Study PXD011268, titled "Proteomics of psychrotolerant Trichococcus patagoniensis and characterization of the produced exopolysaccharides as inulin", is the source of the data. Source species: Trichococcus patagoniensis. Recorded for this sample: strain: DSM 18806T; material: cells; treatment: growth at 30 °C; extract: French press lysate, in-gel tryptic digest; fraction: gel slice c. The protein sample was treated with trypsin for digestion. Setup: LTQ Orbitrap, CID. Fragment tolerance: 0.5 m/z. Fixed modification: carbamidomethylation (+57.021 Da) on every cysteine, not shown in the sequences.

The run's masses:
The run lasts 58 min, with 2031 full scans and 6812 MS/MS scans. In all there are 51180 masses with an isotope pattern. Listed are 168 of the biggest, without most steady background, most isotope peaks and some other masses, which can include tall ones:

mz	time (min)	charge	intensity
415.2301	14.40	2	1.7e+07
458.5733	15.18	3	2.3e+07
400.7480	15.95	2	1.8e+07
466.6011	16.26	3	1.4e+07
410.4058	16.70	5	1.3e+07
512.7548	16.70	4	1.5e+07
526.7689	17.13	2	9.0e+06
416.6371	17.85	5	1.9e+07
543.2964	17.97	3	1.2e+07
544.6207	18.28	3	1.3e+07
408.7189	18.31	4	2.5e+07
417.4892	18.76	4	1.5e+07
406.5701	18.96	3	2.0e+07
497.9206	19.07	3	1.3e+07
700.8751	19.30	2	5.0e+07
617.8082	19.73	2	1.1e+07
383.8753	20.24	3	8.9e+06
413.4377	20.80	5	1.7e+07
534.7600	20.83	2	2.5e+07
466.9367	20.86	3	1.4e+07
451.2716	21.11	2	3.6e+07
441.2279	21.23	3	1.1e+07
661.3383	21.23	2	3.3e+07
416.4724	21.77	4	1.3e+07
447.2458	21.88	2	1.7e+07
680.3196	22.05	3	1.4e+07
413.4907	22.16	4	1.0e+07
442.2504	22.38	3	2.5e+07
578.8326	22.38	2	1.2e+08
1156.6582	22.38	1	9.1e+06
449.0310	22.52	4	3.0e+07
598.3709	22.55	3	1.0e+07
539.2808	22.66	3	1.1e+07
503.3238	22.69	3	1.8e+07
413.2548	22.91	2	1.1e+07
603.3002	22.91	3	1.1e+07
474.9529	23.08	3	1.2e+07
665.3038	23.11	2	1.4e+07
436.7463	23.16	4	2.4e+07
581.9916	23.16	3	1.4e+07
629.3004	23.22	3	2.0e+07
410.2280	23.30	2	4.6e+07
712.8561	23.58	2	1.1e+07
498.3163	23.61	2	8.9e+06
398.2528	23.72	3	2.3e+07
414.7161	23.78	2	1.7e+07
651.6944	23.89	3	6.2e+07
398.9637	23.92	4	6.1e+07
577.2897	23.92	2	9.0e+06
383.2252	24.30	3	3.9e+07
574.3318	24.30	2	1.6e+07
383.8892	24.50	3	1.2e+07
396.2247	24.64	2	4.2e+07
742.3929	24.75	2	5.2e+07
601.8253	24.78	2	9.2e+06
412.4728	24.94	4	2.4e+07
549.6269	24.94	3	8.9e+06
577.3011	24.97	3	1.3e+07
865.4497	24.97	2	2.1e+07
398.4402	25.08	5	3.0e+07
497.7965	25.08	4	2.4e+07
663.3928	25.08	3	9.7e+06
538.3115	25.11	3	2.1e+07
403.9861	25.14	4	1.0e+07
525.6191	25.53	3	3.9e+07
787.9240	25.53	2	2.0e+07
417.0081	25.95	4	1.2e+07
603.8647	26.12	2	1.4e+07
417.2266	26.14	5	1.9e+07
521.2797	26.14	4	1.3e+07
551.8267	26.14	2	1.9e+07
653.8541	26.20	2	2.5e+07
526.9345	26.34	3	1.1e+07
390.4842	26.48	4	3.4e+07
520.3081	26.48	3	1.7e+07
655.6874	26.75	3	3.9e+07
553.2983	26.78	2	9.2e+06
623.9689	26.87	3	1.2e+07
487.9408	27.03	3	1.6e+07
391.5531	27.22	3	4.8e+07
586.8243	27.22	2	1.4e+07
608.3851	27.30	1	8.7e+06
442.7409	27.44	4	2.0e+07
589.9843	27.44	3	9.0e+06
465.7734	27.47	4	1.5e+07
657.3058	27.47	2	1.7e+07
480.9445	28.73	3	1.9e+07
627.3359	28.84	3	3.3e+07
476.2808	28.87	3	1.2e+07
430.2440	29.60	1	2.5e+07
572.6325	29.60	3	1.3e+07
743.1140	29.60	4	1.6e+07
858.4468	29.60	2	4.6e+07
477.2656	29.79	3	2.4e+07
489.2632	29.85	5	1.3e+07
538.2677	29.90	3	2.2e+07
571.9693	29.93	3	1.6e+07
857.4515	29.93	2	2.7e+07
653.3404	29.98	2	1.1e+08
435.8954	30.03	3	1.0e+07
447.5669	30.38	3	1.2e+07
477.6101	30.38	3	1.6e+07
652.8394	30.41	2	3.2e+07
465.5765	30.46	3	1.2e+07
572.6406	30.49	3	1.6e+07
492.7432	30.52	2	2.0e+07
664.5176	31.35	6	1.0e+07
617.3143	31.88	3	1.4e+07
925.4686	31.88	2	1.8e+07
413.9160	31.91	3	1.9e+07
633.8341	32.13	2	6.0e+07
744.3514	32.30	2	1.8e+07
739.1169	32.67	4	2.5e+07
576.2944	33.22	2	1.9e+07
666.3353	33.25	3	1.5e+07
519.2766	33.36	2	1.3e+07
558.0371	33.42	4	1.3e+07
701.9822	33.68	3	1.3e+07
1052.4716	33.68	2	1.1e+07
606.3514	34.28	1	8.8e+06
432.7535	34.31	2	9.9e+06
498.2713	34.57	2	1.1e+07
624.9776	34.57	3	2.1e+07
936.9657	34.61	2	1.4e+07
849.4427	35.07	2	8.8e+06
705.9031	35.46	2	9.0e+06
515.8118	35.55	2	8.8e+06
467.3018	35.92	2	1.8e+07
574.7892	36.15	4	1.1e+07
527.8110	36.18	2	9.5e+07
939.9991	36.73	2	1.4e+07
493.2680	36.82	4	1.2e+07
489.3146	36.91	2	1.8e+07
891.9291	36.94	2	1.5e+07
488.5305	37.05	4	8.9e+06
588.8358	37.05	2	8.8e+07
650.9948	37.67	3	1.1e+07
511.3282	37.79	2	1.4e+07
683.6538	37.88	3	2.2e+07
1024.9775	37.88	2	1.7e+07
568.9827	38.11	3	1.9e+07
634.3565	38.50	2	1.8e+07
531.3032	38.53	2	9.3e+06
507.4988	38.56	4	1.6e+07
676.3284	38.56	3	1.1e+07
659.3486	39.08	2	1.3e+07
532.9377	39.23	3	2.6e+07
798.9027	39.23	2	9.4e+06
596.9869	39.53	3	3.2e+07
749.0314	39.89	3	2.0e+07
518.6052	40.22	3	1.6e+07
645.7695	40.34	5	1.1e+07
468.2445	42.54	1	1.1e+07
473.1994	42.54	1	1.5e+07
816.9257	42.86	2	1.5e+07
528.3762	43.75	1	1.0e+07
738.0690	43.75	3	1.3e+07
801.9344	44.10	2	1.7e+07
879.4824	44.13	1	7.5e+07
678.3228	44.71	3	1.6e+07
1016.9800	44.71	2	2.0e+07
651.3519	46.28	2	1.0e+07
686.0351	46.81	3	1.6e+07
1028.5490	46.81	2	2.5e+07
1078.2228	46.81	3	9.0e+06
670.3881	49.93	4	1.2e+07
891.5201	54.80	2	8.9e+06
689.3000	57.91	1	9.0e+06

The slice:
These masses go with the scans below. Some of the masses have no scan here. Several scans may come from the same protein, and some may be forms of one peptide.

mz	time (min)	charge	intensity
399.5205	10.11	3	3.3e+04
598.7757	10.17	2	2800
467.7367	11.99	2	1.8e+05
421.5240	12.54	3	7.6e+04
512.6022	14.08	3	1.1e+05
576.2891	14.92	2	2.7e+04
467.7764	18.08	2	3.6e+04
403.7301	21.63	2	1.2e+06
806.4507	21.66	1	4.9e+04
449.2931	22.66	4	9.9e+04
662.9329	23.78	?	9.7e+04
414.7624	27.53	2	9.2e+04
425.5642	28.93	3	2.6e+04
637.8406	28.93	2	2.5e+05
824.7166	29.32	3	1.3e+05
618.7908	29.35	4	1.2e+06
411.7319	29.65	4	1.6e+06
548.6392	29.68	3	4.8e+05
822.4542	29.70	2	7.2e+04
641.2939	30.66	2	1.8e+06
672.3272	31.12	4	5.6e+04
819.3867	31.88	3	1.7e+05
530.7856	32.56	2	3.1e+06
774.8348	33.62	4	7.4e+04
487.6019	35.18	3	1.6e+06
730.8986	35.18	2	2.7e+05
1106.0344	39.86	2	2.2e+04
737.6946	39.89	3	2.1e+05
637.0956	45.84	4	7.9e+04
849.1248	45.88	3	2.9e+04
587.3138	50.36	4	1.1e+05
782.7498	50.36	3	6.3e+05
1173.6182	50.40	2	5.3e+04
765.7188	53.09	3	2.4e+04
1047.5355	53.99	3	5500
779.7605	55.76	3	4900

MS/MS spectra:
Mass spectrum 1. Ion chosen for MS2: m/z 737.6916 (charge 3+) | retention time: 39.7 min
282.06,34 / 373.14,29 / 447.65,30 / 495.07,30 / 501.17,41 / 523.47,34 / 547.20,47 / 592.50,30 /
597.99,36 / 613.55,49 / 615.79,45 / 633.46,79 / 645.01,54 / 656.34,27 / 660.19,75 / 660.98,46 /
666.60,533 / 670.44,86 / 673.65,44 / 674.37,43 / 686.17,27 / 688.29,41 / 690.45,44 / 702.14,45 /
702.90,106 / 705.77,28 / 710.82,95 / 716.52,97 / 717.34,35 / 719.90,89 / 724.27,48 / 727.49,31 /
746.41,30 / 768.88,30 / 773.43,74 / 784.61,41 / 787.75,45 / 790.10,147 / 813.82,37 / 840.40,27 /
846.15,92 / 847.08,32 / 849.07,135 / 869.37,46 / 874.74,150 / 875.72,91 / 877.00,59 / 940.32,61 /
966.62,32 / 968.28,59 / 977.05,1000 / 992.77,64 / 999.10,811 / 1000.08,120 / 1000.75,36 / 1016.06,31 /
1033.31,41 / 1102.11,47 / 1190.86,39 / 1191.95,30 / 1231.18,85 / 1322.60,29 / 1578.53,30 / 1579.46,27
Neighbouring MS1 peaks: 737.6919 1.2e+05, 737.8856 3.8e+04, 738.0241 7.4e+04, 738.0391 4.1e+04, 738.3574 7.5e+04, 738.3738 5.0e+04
Peak identities: 877.00 y8 | 1578.53 y14 | 790.10 y14++ | 846.15 y15++ | 874.74 y16++ | 999.10 y18++ | 666.60 y18+++ | 719.90 b7 | 702.14 b7-H2O | 716.52 b13-H2O++ or b13-NH3++ | 1579.46 y14 13C
Best candidate: TITM(ox)GISLLDCIDSDGEKAR, 90%

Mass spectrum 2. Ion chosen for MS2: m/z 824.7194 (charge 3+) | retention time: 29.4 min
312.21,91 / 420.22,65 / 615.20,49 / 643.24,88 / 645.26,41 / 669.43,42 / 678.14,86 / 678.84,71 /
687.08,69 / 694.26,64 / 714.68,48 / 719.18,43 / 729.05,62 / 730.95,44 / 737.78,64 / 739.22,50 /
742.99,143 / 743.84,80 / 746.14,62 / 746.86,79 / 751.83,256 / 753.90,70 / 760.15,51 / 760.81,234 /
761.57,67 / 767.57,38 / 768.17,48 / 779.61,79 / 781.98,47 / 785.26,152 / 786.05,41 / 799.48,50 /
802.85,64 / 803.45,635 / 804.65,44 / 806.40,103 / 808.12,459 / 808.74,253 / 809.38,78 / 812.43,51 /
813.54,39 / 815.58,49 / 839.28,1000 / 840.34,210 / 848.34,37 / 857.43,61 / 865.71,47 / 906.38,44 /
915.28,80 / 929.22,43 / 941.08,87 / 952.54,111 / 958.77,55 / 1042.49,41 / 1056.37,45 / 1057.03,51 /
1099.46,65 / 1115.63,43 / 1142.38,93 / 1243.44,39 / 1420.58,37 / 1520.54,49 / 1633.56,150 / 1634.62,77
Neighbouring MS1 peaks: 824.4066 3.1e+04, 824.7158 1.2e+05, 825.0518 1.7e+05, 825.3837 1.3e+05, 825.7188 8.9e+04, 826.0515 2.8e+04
Peak identities: 312.21 y2 | 643.24 y5 | 839.28 y7 | 420.22 y7++ | 952.54 y8 | 1099.46 y9 | 1243.44 y11 | 779.61 y15++ | 941.08 y18++ | 1056.37 y20++ | 915.28 b9 | 1142.38 b12 | 615.20 b13++ | 1520.54 b16 | 760.81 b16++ | 1633.56 b17 | 865.71 b18++ | 958.77 b20++ | 678.14 b15-H2O++ | 751.83 b16-H2O++ | 808.12 b17-H2O++ | 906.38 b19-H2O++ | 840.34 y7 13C | 1634.62 b17 13C
Best candidate: GGVM(ox)ACSHVGGLSGSFIPVSEDHR, 99%

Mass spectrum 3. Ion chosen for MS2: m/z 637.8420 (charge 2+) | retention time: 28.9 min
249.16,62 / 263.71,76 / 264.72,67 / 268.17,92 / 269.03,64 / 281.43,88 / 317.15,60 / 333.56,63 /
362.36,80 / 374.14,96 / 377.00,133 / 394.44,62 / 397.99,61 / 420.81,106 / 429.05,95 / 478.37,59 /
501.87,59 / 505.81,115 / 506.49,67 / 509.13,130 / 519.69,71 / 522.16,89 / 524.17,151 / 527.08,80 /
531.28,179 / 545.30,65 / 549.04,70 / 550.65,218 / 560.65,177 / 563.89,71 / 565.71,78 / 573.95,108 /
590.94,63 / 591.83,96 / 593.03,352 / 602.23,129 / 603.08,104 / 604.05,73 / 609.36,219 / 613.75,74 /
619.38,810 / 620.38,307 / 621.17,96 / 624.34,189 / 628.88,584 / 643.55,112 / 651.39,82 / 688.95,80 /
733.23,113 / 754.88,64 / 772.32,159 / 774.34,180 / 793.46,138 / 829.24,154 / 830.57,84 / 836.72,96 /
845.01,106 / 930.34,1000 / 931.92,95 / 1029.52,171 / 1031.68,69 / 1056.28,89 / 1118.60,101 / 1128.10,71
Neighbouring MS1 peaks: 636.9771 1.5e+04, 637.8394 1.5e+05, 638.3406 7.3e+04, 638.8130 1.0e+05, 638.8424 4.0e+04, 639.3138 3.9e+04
Peak identities: 772.32 y8 | 829.24 y9 | 930.34 y10 | 531.28 y11++ | 1118.60 y12 | 609.36 y13++ | 774.34 b9 | 317.15 a4 | 628.88 p-H2O++
Best candidate: GVGMTGEAAAGLIK, 99%

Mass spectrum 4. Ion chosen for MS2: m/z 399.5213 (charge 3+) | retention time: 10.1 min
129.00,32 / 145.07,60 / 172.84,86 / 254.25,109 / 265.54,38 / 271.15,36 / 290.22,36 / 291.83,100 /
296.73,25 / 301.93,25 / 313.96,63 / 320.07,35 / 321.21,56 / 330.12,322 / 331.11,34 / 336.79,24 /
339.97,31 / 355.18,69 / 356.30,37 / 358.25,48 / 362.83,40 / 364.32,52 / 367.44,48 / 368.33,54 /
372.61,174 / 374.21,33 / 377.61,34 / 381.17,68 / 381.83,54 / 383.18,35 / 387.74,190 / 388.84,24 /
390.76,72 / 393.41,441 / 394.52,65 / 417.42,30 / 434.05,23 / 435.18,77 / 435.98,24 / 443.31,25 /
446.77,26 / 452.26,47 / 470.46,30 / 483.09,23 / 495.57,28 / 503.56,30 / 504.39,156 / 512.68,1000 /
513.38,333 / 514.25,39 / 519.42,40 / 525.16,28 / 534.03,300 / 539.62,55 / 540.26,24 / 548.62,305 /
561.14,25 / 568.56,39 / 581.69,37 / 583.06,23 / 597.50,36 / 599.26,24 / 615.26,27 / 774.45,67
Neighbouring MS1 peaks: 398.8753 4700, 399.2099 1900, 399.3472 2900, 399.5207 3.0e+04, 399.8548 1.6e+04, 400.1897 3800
Peak identities: 435.18 y4 | 291.83 y5++ | 512.68 y9++ | 548.62 y10++ | 172.84 b2 | 615.26 b6 | 372.61 b7-H2O++ | 393.41 p-H2O+++ | 435.98 y4 13C
Best candidate: TADRNGFGCAK, 95%

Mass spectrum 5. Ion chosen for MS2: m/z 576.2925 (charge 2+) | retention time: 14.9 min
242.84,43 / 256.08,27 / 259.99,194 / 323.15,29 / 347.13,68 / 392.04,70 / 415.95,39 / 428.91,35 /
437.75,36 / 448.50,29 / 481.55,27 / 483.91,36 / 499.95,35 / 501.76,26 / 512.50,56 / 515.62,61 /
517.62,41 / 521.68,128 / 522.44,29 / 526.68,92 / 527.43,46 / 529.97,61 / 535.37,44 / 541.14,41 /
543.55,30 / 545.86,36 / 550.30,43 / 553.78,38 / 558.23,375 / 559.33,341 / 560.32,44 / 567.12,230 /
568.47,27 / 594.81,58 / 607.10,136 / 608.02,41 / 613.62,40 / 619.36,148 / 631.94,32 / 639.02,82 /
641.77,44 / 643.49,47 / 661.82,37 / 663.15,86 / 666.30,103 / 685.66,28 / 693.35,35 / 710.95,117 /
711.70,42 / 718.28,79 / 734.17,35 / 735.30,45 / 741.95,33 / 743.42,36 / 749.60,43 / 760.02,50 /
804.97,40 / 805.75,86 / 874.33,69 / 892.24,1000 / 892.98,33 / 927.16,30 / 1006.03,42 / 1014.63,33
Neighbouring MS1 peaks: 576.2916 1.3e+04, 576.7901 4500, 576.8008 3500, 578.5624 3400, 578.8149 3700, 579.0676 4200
Peak identities: 392.04 y4 | 619.36 y6 | 718.28 y7 | 892.24 y9 | 526.68 y10++ | 259.99 b2 | 347.13 b3 | 874.33 y9-H2O | 567.12 p-H2O++
Best candidate: VCSSVNIGSTK, 99%

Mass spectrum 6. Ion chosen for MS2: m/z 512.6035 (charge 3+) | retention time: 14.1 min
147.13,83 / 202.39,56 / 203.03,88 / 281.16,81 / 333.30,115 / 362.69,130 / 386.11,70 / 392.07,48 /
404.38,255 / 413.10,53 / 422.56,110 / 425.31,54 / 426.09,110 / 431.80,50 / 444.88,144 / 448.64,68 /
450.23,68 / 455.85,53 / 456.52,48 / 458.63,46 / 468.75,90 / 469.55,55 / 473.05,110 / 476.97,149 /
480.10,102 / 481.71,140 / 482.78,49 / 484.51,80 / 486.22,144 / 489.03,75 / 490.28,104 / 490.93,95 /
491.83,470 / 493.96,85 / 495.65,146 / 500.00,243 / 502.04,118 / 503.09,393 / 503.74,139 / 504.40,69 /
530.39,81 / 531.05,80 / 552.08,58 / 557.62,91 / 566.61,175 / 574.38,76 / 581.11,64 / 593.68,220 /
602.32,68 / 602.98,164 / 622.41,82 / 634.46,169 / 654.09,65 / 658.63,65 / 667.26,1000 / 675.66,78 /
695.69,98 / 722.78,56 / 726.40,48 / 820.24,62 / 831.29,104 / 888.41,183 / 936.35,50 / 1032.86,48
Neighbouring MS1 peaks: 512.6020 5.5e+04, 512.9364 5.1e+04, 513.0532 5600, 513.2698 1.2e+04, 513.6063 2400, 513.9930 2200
Peak identities: 333.30 y3 | 404.38 y4 | 503.09 y5 | 667.26 y14++ | 481.71 b10++ | 602.32 b13++ | 658.63 y14-H2O++ | 203.03 b2 or y4++ | 473.05 y10++ or b10-H2O++ | 593.68 b13-H2O++ or y13++
Best candidate: TTFGGKGANQAVASAR, 90%

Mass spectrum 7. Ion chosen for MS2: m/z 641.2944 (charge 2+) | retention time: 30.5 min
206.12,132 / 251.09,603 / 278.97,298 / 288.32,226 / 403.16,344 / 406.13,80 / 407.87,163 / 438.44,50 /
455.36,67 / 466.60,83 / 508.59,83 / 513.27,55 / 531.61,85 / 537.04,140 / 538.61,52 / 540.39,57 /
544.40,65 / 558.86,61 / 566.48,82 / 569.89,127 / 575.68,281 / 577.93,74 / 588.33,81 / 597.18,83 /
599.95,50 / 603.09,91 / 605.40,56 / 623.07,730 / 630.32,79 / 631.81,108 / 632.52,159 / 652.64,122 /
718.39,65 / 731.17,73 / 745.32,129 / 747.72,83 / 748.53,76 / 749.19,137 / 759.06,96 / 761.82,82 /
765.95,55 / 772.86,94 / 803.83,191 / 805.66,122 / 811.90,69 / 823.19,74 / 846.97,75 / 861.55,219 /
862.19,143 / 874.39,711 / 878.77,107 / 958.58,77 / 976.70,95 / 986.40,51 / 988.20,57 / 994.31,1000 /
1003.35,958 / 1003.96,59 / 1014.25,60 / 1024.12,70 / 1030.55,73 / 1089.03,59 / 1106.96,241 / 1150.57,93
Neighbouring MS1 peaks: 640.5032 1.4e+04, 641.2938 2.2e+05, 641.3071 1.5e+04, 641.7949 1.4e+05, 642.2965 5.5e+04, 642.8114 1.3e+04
Peak identities: 288.32 y2 | 403.16 y3 | 630.32 y5 | 745.32 y6 | 874.39 y7 | 1003.35 y8 | 1150.57 y9 | 575.68 y9++ | 278.97 b2 | 407.87 b3 | 537.04 b4 | 994.31 b8 | 986.40 y8-NH3 | 749.19 b6-NH3 | 862.19 b7-NH3 | 251.09 a2 | 632.52 p-H2O++
Best candidate: MFEEDNLDIR, 99%

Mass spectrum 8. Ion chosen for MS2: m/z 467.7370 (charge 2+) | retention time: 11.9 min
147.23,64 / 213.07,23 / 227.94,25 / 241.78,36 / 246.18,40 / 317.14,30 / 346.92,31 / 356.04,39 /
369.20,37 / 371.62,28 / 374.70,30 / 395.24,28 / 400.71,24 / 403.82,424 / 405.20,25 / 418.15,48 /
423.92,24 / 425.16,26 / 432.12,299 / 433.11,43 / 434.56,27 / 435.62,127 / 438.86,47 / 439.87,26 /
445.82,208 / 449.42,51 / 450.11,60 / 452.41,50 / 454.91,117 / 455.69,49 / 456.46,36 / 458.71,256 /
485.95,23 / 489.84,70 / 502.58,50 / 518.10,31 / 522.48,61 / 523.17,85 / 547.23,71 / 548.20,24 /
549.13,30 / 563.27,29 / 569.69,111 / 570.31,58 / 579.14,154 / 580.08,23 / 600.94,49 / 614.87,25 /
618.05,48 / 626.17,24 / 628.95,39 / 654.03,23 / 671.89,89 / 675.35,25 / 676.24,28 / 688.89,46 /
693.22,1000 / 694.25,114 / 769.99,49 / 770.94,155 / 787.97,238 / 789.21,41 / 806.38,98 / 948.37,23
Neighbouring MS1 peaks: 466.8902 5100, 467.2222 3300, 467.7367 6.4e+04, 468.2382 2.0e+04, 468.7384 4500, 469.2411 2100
Peak identities: 246.18 y2 | 317.14 y3 | 432.12 y4 | 579.14 y5 | 693.22 y6 | 806.38 y7 | 403.82 y7++ | 356.04 b4 | 618.05 b6 | 676.24 y6-NH3 | 458.71 p-H2O++ | 433.11 y4 13C | 580.08 y5 13C | 694.25 y6 13C
Best candidate: AGINM(ox)DAVK, 99%

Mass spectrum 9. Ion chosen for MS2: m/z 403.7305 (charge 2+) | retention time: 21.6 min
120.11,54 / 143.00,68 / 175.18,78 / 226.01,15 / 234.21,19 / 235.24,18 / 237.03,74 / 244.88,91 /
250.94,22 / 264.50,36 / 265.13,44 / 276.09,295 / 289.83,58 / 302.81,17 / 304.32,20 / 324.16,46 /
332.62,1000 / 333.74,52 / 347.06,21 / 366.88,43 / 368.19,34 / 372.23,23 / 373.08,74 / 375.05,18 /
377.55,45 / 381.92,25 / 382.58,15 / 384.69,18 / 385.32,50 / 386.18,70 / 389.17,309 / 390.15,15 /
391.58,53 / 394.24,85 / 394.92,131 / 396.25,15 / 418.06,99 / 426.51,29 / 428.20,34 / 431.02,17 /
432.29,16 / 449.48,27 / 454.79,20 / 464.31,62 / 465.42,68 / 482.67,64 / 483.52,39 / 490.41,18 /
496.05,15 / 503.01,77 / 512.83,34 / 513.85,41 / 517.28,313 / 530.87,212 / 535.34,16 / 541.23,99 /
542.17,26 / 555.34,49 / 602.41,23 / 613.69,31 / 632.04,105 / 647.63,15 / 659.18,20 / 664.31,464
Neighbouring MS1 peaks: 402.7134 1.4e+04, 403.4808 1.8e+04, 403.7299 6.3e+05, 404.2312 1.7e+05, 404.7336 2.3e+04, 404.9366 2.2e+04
Peak identities: 175.18 y1 | 276.09 y2 | 389.17 y3 | 517.28 y4 | 664.31 y5 | 332.62 y5++ | 143.00 b2 | 418.06 b4 | 632.04 b6 | 372.23 y3-NH3 | 394.92 p-H2O++ | 120.11 F immonium | 390.15 y3 13C
Best candidate: AAFQITR, 99%

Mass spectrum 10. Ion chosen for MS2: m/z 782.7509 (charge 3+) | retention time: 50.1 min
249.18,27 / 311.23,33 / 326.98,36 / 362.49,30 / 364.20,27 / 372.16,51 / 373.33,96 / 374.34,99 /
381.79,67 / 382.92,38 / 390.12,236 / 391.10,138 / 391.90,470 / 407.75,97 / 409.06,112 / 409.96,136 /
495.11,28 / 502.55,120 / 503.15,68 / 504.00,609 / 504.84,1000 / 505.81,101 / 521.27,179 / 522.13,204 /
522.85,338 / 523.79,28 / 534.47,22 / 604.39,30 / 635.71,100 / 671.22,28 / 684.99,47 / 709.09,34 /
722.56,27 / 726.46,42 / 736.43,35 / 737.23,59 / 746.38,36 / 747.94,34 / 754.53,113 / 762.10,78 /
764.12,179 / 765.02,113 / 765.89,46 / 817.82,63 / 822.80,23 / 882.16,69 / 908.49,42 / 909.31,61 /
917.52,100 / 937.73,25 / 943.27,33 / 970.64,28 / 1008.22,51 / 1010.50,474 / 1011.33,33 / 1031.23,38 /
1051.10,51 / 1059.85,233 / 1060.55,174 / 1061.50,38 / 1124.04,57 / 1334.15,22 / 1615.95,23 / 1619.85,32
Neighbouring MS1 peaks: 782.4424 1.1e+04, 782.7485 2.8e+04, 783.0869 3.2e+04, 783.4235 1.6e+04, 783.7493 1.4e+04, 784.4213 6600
Peak identities: 817.82 y14++ | 882.16 y15++ | 917.52 y16++ | 1010.50 y18++ | 1059.85 y19++ | 908.49 y16-H2O++ | 1051.10 y19-H2O++
Best candidate: NLVSVAQEIEDTYGVPITNKR, 90%

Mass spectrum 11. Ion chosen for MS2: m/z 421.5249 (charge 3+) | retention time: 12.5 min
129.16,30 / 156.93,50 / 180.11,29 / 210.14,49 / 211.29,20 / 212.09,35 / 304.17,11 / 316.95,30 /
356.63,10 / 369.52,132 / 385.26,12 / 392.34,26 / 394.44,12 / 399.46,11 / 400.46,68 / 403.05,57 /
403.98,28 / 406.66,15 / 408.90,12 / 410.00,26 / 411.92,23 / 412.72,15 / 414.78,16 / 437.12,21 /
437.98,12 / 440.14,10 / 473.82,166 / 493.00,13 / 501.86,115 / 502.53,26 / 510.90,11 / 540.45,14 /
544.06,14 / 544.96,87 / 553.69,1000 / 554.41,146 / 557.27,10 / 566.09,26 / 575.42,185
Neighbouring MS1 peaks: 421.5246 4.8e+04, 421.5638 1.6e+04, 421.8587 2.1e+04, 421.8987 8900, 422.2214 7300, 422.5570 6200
Peak identities: 403.05 y3 | 392.34 y7++ | 473.82 y8++ | 553.69 y9++ | 369.52 y9+++ | 316.95 b3 | 544.96 b10++ or y9-H2O++
Best candidate: GVCYHDGAVER, 99%

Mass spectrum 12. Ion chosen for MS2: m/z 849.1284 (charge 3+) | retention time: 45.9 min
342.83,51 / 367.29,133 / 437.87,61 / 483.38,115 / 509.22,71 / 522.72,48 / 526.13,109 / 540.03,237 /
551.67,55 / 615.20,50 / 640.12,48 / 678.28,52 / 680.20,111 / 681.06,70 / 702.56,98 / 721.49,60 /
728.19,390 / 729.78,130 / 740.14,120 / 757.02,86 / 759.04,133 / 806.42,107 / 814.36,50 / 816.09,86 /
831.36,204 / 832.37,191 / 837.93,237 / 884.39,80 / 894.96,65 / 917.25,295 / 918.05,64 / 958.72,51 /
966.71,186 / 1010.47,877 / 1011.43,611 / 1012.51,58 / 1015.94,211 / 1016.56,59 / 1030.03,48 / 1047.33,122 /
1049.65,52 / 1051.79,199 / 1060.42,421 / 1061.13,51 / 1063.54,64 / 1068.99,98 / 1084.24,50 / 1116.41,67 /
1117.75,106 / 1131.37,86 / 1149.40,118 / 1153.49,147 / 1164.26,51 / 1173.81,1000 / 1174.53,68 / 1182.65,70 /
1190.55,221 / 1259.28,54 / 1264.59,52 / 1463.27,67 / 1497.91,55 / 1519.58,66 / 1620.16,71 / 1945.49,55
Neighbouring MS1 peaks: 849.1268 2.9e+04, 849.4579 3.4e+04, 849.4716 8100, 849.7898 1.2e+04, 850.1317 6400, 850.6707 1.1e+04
Peak identities: 728.19 y6 | 884.39 y8 | 1047.33 y9 | 917.25 y16++ | 966.71 y17++ | 1010.47 y18++ | 1060.42 y19++ | 1116.41 y20++ | 1173.81 y21++ | 526.13 b5 | 1153.49 b11 | 831.36 b15++ | 1131.37 y10-NH3 | 509.22 b5-NH3 | 1264.59 b12-H2O
Best candidate: AKNLVSVAQEIEDTYGVPITNKR, 90%

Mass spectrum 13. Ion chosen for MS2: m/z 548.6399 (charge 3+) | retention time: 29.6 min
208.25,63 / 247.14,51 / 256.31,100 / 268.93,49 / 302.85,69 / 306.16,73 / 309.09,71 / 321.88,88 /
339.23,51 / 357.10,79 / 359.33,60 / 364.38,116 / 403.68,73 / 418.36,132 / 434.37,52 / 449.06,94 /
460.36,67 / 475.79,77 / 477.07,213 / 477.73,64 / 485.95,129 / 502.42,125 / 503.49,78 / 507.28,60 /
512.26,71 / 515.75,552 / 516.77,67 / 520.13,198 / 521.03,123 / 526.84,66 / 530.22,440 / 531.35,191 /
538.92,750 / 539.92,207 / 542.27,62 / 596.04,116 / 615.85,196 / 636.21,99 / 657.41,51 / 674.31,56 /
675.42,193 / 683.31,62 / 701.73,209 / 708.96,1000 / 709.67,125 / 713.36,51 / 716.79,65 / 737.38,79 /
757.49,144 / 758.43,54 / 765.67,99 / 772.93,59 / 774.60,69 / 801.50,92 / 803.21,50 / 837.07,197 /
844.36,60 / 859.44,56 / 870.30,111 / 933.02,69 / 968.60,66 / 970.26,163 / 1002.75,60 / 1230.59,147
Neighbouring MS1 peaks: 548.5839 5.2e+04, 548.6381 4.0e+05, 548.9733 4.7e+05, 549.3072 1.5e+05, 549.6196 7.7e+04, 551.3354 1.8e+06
Peak identities: 302.85 y5++ | 675.42 y6 | 774.60 y7 | 1002.75 y9 | 1230.59 y11 | 615.85 y11++ | 708.96 y13++ | 772.93 y14++ | 515.75 y14+++ | 256.31 b5++ | 321.88 b6++ | 870.30 b8 | 657.41 y6-H2O | 757.49 b7 or y7-NH3
Best candidate: VKGEPMDIVADTIKK, 99%

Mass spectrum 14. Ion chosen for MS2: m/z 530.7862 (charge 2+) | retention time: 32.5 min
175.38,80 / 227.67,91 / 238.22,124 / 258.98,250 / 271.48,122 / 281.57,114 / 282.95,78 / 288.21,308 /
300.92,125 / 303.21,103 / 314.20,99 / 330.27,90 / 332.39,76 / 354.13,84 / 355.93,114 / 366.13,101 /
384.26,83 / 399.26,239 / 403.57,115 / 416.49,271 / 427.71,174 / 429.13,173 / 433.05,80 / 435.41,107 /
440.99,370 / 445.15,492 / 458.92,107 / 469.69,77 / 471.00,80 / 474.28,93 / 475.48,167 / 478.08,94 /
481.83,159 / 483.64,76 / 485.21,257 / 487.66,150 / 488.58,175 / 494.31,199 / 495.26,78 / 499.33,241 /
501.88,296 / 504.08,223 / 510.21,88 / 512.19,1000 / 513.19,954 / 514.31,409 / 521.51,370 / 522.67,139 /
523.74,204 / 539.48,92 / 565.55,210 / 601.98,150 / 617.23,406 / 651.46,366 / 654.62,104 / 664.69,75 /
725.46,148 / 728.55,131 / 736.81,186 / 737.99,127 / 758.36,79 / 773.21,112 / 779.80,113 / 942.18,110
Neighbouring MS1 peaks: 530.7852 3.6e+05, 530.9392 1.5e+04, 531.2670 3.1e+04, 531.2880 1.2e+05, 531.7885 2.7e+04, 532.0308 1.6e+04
Peak identities: 288.21 y2 | 504.08 y4 | 617.23 y5 | 773.21 b7 | 521.51 p-H2O++
Best candidate: TDNILDTIR, 95%

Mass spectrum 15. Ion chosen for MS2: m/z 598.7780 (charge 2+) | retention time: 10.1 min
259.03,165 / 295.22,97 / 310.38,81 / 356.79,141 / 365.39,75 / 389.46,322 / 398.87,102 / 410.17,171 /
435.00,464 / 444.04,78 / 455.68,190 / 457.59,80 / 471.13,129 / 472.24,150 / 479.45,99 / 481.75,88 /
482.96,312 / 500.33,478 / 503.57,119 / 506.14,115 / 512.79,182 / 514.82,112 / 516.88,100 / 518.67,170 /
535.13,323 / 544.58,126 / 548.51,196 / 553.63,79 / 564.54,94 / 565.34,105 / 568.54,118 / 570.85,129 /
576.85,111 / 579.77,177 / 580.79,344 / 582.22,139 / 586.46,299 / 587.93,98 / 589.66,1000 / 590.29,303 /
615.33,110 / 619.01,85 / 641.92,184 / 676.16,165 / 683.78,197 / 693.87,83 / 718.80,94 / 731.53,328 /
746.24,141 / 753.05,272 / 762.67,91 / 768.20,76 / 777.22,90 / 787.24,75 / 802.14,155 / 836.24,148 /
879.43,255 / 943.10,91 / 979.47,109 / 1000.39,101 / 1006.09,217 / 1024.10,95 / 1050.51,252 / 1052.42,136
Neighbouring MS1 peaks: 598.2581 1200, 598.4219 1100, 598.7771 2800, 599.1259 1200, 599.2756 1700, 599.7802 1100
Same neutral mass as scan 4, at another charge and at about the same time. Recurring here: scan 4's b6, y4 and y9++.
Peak identities: 435.00 y4 | 582.22 y5 | 753.05 y7 | 512.79 y9++ | 444.04 b4 | 615.33 b6 | 802.14 b8-NH3 | 589.66 p-H2O++
Best candidate: TADRNGFGCAK, 99%

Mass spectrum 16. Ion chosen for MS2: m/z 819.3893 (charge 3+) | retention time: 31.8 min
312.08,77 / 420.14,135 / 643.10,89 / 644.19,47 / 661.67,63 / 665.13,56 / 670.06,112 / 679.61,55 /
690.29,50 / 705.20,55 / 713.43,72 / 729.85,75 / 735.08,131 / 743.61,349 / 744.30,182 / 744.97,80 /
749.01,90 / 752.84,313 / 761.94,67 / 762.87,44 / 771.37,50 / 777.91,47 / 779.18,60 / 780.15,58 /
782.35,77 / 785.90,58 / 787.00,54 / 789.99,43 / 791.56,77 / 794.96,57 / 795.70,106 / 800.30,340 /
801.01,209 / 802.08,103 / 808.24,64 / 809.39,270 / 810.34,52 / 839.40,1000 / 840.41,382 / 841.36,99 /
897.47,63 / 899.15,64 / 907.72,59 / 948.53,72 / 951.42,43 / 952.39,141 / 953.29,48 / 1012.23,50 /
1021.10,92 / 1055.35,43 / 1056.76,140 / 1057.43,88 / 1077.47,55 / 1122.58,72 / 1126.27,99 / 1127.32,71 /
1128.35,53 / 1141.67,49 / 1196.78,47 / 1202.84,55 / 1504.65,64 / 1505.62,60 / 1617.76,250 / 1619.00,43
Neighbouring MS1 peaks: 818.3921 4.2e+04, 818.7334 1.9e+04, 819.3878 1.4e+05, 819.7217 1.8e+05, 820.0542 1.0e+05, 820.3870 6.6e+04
Compared with scan 2, this peptide measures about 15.99 Da lighter. Recurring here: that scan's y2, y5, y7, y7++, y8 and y20++. Shifted by that mass, divided by the ion's charge: that scan's b12 to 1126.27, b16 to 1504.65, b16++ to 752.84, b17 to 1617.76.
Peak identities: 312.08 y2 | 643.10 y5 | 839.40 y7 | 420.14 y7++ | 952.39 y8 | 897.47 y17++ | 1021.10 y19++ | 1056.76 y20++ | 800.30 b8 | 1126.27 b12 | 1504.65 b16 | 752.84 b16++ | 1617.76 b17 | 809.39 b17++ | 907.72 b19++ | 1141.67 b23++ | 713.43 y13-H2O++ | 782.35 b8-H2O | 743.61 b16-H2O++ | 644.19 y5 13C | 840.41 y7 13C | 953.29 y8 13C | 1127.32 b12 13C | 1505.62 b16 13C
Best candidate: GGVMACSHVGGLSGSFIPVSEDHR, 99%

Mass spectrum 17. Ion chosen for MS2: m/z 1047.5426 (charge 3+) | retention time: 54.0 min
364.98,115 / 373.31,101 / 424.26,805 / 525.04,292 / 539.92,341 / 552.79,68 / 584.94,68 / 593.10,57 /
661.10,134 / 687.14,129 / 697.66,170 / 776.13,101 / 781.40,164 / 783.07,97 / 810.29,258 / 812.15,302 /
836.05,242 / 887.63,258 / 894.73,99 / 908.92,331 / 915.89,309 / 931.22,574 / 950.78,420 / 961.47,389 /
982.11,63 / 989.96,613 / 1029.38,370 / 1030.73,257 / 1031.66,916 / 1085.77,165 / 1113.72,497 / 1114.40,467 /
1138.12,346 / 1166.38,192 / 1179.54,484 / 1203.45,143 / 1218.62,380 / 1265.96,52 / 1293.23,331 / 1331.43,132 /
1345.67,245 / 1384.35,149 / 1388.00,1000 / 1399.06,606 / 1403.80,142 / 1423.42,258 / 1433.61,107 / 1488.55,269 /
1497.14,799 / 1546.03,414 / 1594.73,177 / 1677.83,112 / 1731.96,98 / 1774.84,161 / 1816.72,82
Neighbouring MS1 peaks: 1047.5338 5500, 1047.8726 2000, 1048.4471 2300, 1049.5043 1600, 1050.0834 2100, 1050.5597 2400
Peak identities: none
Best candidate: unidentified

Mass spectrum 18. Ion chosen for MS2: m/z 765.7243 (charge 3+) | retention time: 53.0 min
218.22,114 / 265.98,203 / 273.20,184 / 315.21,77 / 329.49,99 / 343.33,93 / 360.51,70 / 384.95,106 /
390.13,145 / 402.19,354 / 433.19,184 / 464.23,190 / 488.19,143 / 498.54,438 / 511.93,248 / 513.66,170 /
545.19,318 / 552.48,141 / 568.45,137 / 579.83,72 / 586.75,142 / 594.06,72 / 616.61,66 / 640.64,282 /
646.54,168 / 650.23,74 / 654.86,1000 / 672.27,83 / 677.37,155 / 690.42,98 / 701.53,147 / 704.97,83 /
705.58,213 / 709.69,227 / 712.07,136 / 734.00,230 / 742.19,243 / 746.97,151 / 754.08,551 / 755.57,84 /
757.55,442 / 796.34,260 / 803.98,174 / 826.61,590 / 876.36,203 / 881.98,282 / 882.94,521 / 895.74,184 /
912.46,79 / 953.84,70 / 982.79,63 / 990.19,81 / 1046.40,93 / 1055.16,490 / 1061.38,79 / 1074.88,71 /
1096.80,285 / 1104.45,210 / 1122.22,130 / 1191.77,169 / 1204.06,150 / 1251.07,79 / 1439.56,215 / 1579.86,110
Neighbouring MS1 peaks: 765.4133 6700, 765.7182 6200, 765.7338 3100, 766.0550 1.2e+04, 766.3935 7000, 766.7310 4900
Peak identities: 402.19 y3 | 757.55 y6 | 1191.77 y10 | 1055.16 y19++ | 433.19 b4 | 690.42 b7 | 876.36 b9 | 1104.45 b11 | 654.86 b13++ | 705.58 b14++ | 826.61 b16++ | 882.94 b17++ | 1061.38 b20++ | 701.53 y12-H2O++ | 672.27 b7-H2O
Best candidate: VSM(ox)VGTVGEDLFGTELIENLR, 90%

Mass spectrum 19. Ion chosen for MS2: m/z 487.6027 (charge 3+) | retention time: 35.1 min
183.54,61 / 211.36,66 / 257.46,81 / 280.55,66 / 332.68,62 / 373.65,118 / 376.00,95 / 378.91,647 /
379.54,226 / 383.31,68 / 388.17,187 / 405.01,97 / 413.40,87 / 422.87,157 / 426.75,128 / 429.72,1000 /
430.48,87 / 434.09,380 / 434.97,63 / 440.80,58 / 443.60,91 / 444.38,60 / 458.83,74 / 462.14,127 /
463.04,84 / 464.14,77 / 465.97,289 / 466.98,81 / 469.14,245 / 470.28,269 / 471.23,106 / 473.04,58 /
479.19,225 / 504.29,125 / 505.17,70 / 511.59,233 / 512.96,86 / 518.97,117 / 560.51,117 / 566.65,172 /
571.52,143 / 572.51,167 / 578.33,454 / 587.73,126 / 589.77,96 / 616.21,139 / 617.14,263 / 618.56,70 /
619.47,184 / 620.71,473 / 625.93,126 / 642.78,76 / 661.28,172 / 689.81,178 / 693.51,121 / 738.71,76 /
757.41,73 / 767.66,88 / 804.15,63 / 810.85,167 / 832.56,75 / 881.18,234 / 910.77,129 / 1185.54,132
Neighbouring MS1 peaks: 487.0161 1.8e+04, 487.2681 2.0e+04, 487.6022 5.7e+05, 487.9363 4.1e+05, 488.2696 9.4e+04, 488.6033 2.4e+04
Peak identities: 504.29 y4 | 479.19 b8++ | 587.73 b10++ | 383.31 b3-H2O | 470.28 b8-H2O++ | 578.33 b10-H2O++ | 422.87 b7++ or y7++ | 617.14 b5 or y5
Best candidate: MLRTDNILDTIR, 85%; anything else, 15%

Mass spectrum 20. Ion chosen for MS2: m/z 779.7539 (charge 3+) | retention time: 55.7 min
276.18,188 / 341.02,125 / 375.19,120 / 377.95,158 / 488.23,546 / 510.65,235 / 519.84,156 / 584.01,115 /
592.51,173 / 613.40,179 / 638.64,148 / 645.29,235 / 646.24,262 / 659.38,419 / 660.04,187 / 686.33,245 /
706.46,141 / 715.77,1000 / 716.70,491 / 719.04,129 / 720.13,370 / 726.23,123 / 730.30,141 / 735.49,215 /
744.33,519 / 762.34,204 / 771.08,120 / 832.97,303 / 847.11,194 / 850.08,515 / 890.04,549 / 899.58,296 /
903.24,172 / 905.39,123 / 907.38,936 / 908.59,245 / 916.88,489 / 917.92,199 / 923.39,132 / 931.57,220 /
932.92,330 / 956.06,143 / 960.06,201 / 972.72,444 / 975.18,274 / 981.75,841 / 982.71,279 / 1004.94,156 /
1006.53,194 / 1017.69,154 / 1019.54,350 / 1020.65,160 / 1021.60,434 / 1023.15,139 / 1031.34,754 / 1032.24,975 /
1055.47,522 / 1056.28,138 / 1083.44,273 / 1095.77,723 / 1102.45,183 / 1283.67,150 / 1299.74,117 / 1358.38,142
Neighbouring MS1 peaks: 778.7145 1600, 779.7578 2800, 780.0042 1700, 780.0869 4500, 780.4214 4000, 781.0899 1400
Peak identities: 276.18 y2 | 375.19 y3 | 488.23 y4 | 646.24 y6 | 907.38 y9 | 510.65 y10++ | 720.13 y14++ | 1004.94 y20++ | 1055.47 b11 | 659.38 b13++ | 715.77 b14++ | 744.33 b15++ | 890.04 b18++ | 981.75 b20++ | 1031.34 b21++ | 1095.77 b22++ | 960.06 y19-H2O++ | 735.49 b15-H2O++ | 1056.28 b11 13C
Best candidate: TLDAAAKEVGVDFIGGFSALVEK, 99%

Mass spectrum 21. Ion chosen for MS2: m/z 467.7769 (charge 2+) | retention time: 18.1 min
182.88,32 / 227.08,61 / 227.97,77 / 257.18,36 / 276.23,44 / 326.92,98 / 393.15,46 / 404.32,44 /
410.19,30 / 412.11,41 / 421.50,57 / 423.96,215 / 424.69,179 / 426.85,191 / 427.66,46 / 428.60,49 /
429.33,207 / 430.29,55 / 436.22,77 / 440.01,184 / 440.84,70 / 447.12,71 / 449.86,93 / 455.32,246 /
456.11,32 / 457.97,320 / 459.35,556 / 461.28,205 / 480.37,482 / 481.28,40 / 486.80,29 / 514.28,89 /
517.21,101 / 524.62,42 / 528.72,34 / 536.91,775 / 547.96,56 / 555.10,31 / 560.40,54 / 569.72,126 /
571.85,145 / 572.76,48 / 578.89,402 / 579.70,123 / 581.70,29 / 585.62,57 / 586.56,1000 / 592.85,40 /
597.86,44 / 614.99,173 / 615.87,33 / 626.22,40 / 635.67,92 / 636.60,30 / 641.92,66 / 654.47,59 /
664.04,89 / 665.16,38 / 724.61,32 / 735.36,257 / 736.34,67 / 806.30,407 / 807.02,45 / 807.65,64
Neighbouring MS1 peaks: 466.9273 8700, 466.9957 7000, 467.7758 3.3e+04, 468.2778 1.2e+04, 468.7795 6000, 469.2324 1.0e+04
Compared with scan 9, this peptide measures about 128.09 Da heavier. Shared peaks include that scan's y2, y4 and y5.
Peak identities: 276.23 y2 | 517.21 y4 | 664.04 y5 | 735.36 y6 | 806.30 y7 | 182.88 b2-NH3 | 665.16 y5 13C | 736.34 y6 13C
Best candidate: KAAFQITR, 90%

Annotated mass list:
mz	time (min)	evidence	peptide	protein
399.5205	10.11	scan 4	TADRNGFGCAK	UPF0210 protein C8U37_111108 (A0A2T5IJL5)
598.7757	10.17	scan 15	TADRNGFGCAK	UPF0210 protein C8U37_111108 (A0A2T5IJL5)
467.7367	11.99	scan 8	AGINM(ox)DAVK	UPF0210 protein C8U37_111108 (A0A2T5IJL5)
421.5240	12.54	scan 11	GVCYHDGAVER	rbsK
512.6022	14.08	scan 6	TTFGGKGANQAVASAR	rbsK
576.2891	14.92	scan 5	VCSSVNIGSTK	UPF0210 protein C8U37_111108 (A0A2T5IJL5)
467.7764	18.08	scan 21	KAAFQITR	UPF0210 protein C8U37_111108 (A0A2T5IJL5)
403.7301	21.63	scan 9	AAFQITR	UPF0210 protein C8U37_111108 (A0A2T5IJL5)
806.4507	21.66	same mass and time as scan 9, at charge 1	AAFQITR	UPF0210 protein C8U37_111108 (A0A2T5IJL5)
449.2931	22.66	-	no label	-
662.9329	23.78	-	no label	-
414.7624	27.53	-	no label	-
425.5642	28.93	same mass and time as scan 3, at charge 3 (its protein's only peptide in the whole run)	GVGMTGEAAAGLIK	V/A-type H+-transporting ATPase subunit K (A0A2T5IRF5) (rests on one peptide)
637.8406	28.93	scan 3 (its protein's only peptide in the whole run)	GVGMTGEAAAGLIK	V/A-type H+-transporting ATPase subunit K (A0A2T5IRF5) (rests on one peptide)
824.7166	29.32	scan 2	GGVM(ox)ACSHVGGLSGSFIPVSEDHR	UPF0210 protein C8U37_111108 (A0A2T5IJL5)
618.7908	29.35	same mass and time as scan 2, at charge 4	GGVM(ox)ACSHVGGLSGSFIPVSEDHR	UPF0210 protein C8U37_111108 (A0A2T5IJL5)
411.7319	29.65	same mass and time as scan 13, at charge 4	VKGEPMDIVADTIKK	UPF0210 protein C8U37_111108 (A0A2T5IJL5)
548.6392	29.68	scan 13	VKGEPMDIVADTIKK	UPF0210 protein C8U37_111108 (A0A2T5IJL5)
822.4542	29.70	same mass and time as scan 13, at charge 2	VKGEPMDIVADTIKK	UPF0210 protein C8U37_111108 (A0A2T5IJL5)
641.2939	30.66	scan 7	MFEEDNLDIR	UPF0210 protein C8U37_111108 (A0A2T5IJL5)
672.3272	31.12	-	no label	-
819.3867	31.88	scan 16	GGVMACSHVGGLSGSFIPVSEDHR	UPF0210 protein C8U37_111108 (A0A2T5IJL5)
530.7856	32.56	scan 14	TDNILDTIR	UPF0210 protein C8U37_111108 (A0A2T5IJL5)
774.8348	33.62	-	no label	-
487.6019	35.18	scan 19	MLRTDNILDTIR	UPF0210 protein C8U37_111108 (A0A2T5IJL5)
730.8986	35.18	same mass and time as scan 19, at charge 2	MLRTDNILDTIR	UPF0210 protein C8U37_111108 (A0A2T5IJL5)
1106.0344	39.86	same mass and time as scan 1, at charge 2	TITM(ox)GISLLDCIDSDGEKAR	UPF0210 protein C8U37_111108 (A0A2T5IJL5)
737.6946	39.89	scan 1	TITM(ox)GISLLDCIDSDGEKAR	UPF0210 protein C8U37_111108 (A0A2T5IJL5)
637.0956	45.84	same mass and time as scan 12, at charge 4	AKNLVSVAQEIEDTYGVPITNKR	UPF0210 protein C8U37_111108 (A0A2T5IJL5)
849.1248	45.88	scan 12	AKNLVSVAQEIEDTYGVPITNKR	UPF0210 protein C8U37_111108 (A0A2T5IJL5)
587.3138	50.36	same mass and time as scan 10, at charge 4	NLVSVAQEIEDTYGVPITNKR	UPF0210 protein C8U37_111108 (A0A2T5IJL5)
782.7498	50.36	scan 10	NLVSVAQEIEDTYGVPITNKR	UPF0210 protein C8U37_111108 (A0A2T5IJL5)
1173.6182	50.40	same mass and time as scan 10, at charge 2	NLVSVAQEIEDTYGVPITNKR	UPF0210 protein C8U37_111108 (A0A2T5IJL5)
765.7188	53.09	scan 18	VSM(ox)VGTVGEDLFGTELIENLR	rbsK
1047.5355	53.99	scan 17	no label	-
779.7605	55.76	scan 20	TLDAAAKEVGVDFIGGFSALVEK	UPF0210 protein C8U37_111108 (A0A2T5IJL5)

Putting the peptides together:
- Scans 1, 2, 4, 5, 7, 8, 9, 10, 12, 13, 14, 15, 16, 19, 20 and 21: 14 peptides of UPF0210 protein C8U37_111108 (C8U37_111108, A0A2T5IJL5). These scans cover residues 1-42, 53-75, 99-121, 144-163, 176-186, 231-252 and 317-340 of its 452 residues.
- Scans 6, 11 and 18: 3 peptides of Ribokinase (rbsK, A0A2T5INJ7). These scans cover residues 35-50, 55-75 and 215-225 of its 301 residues.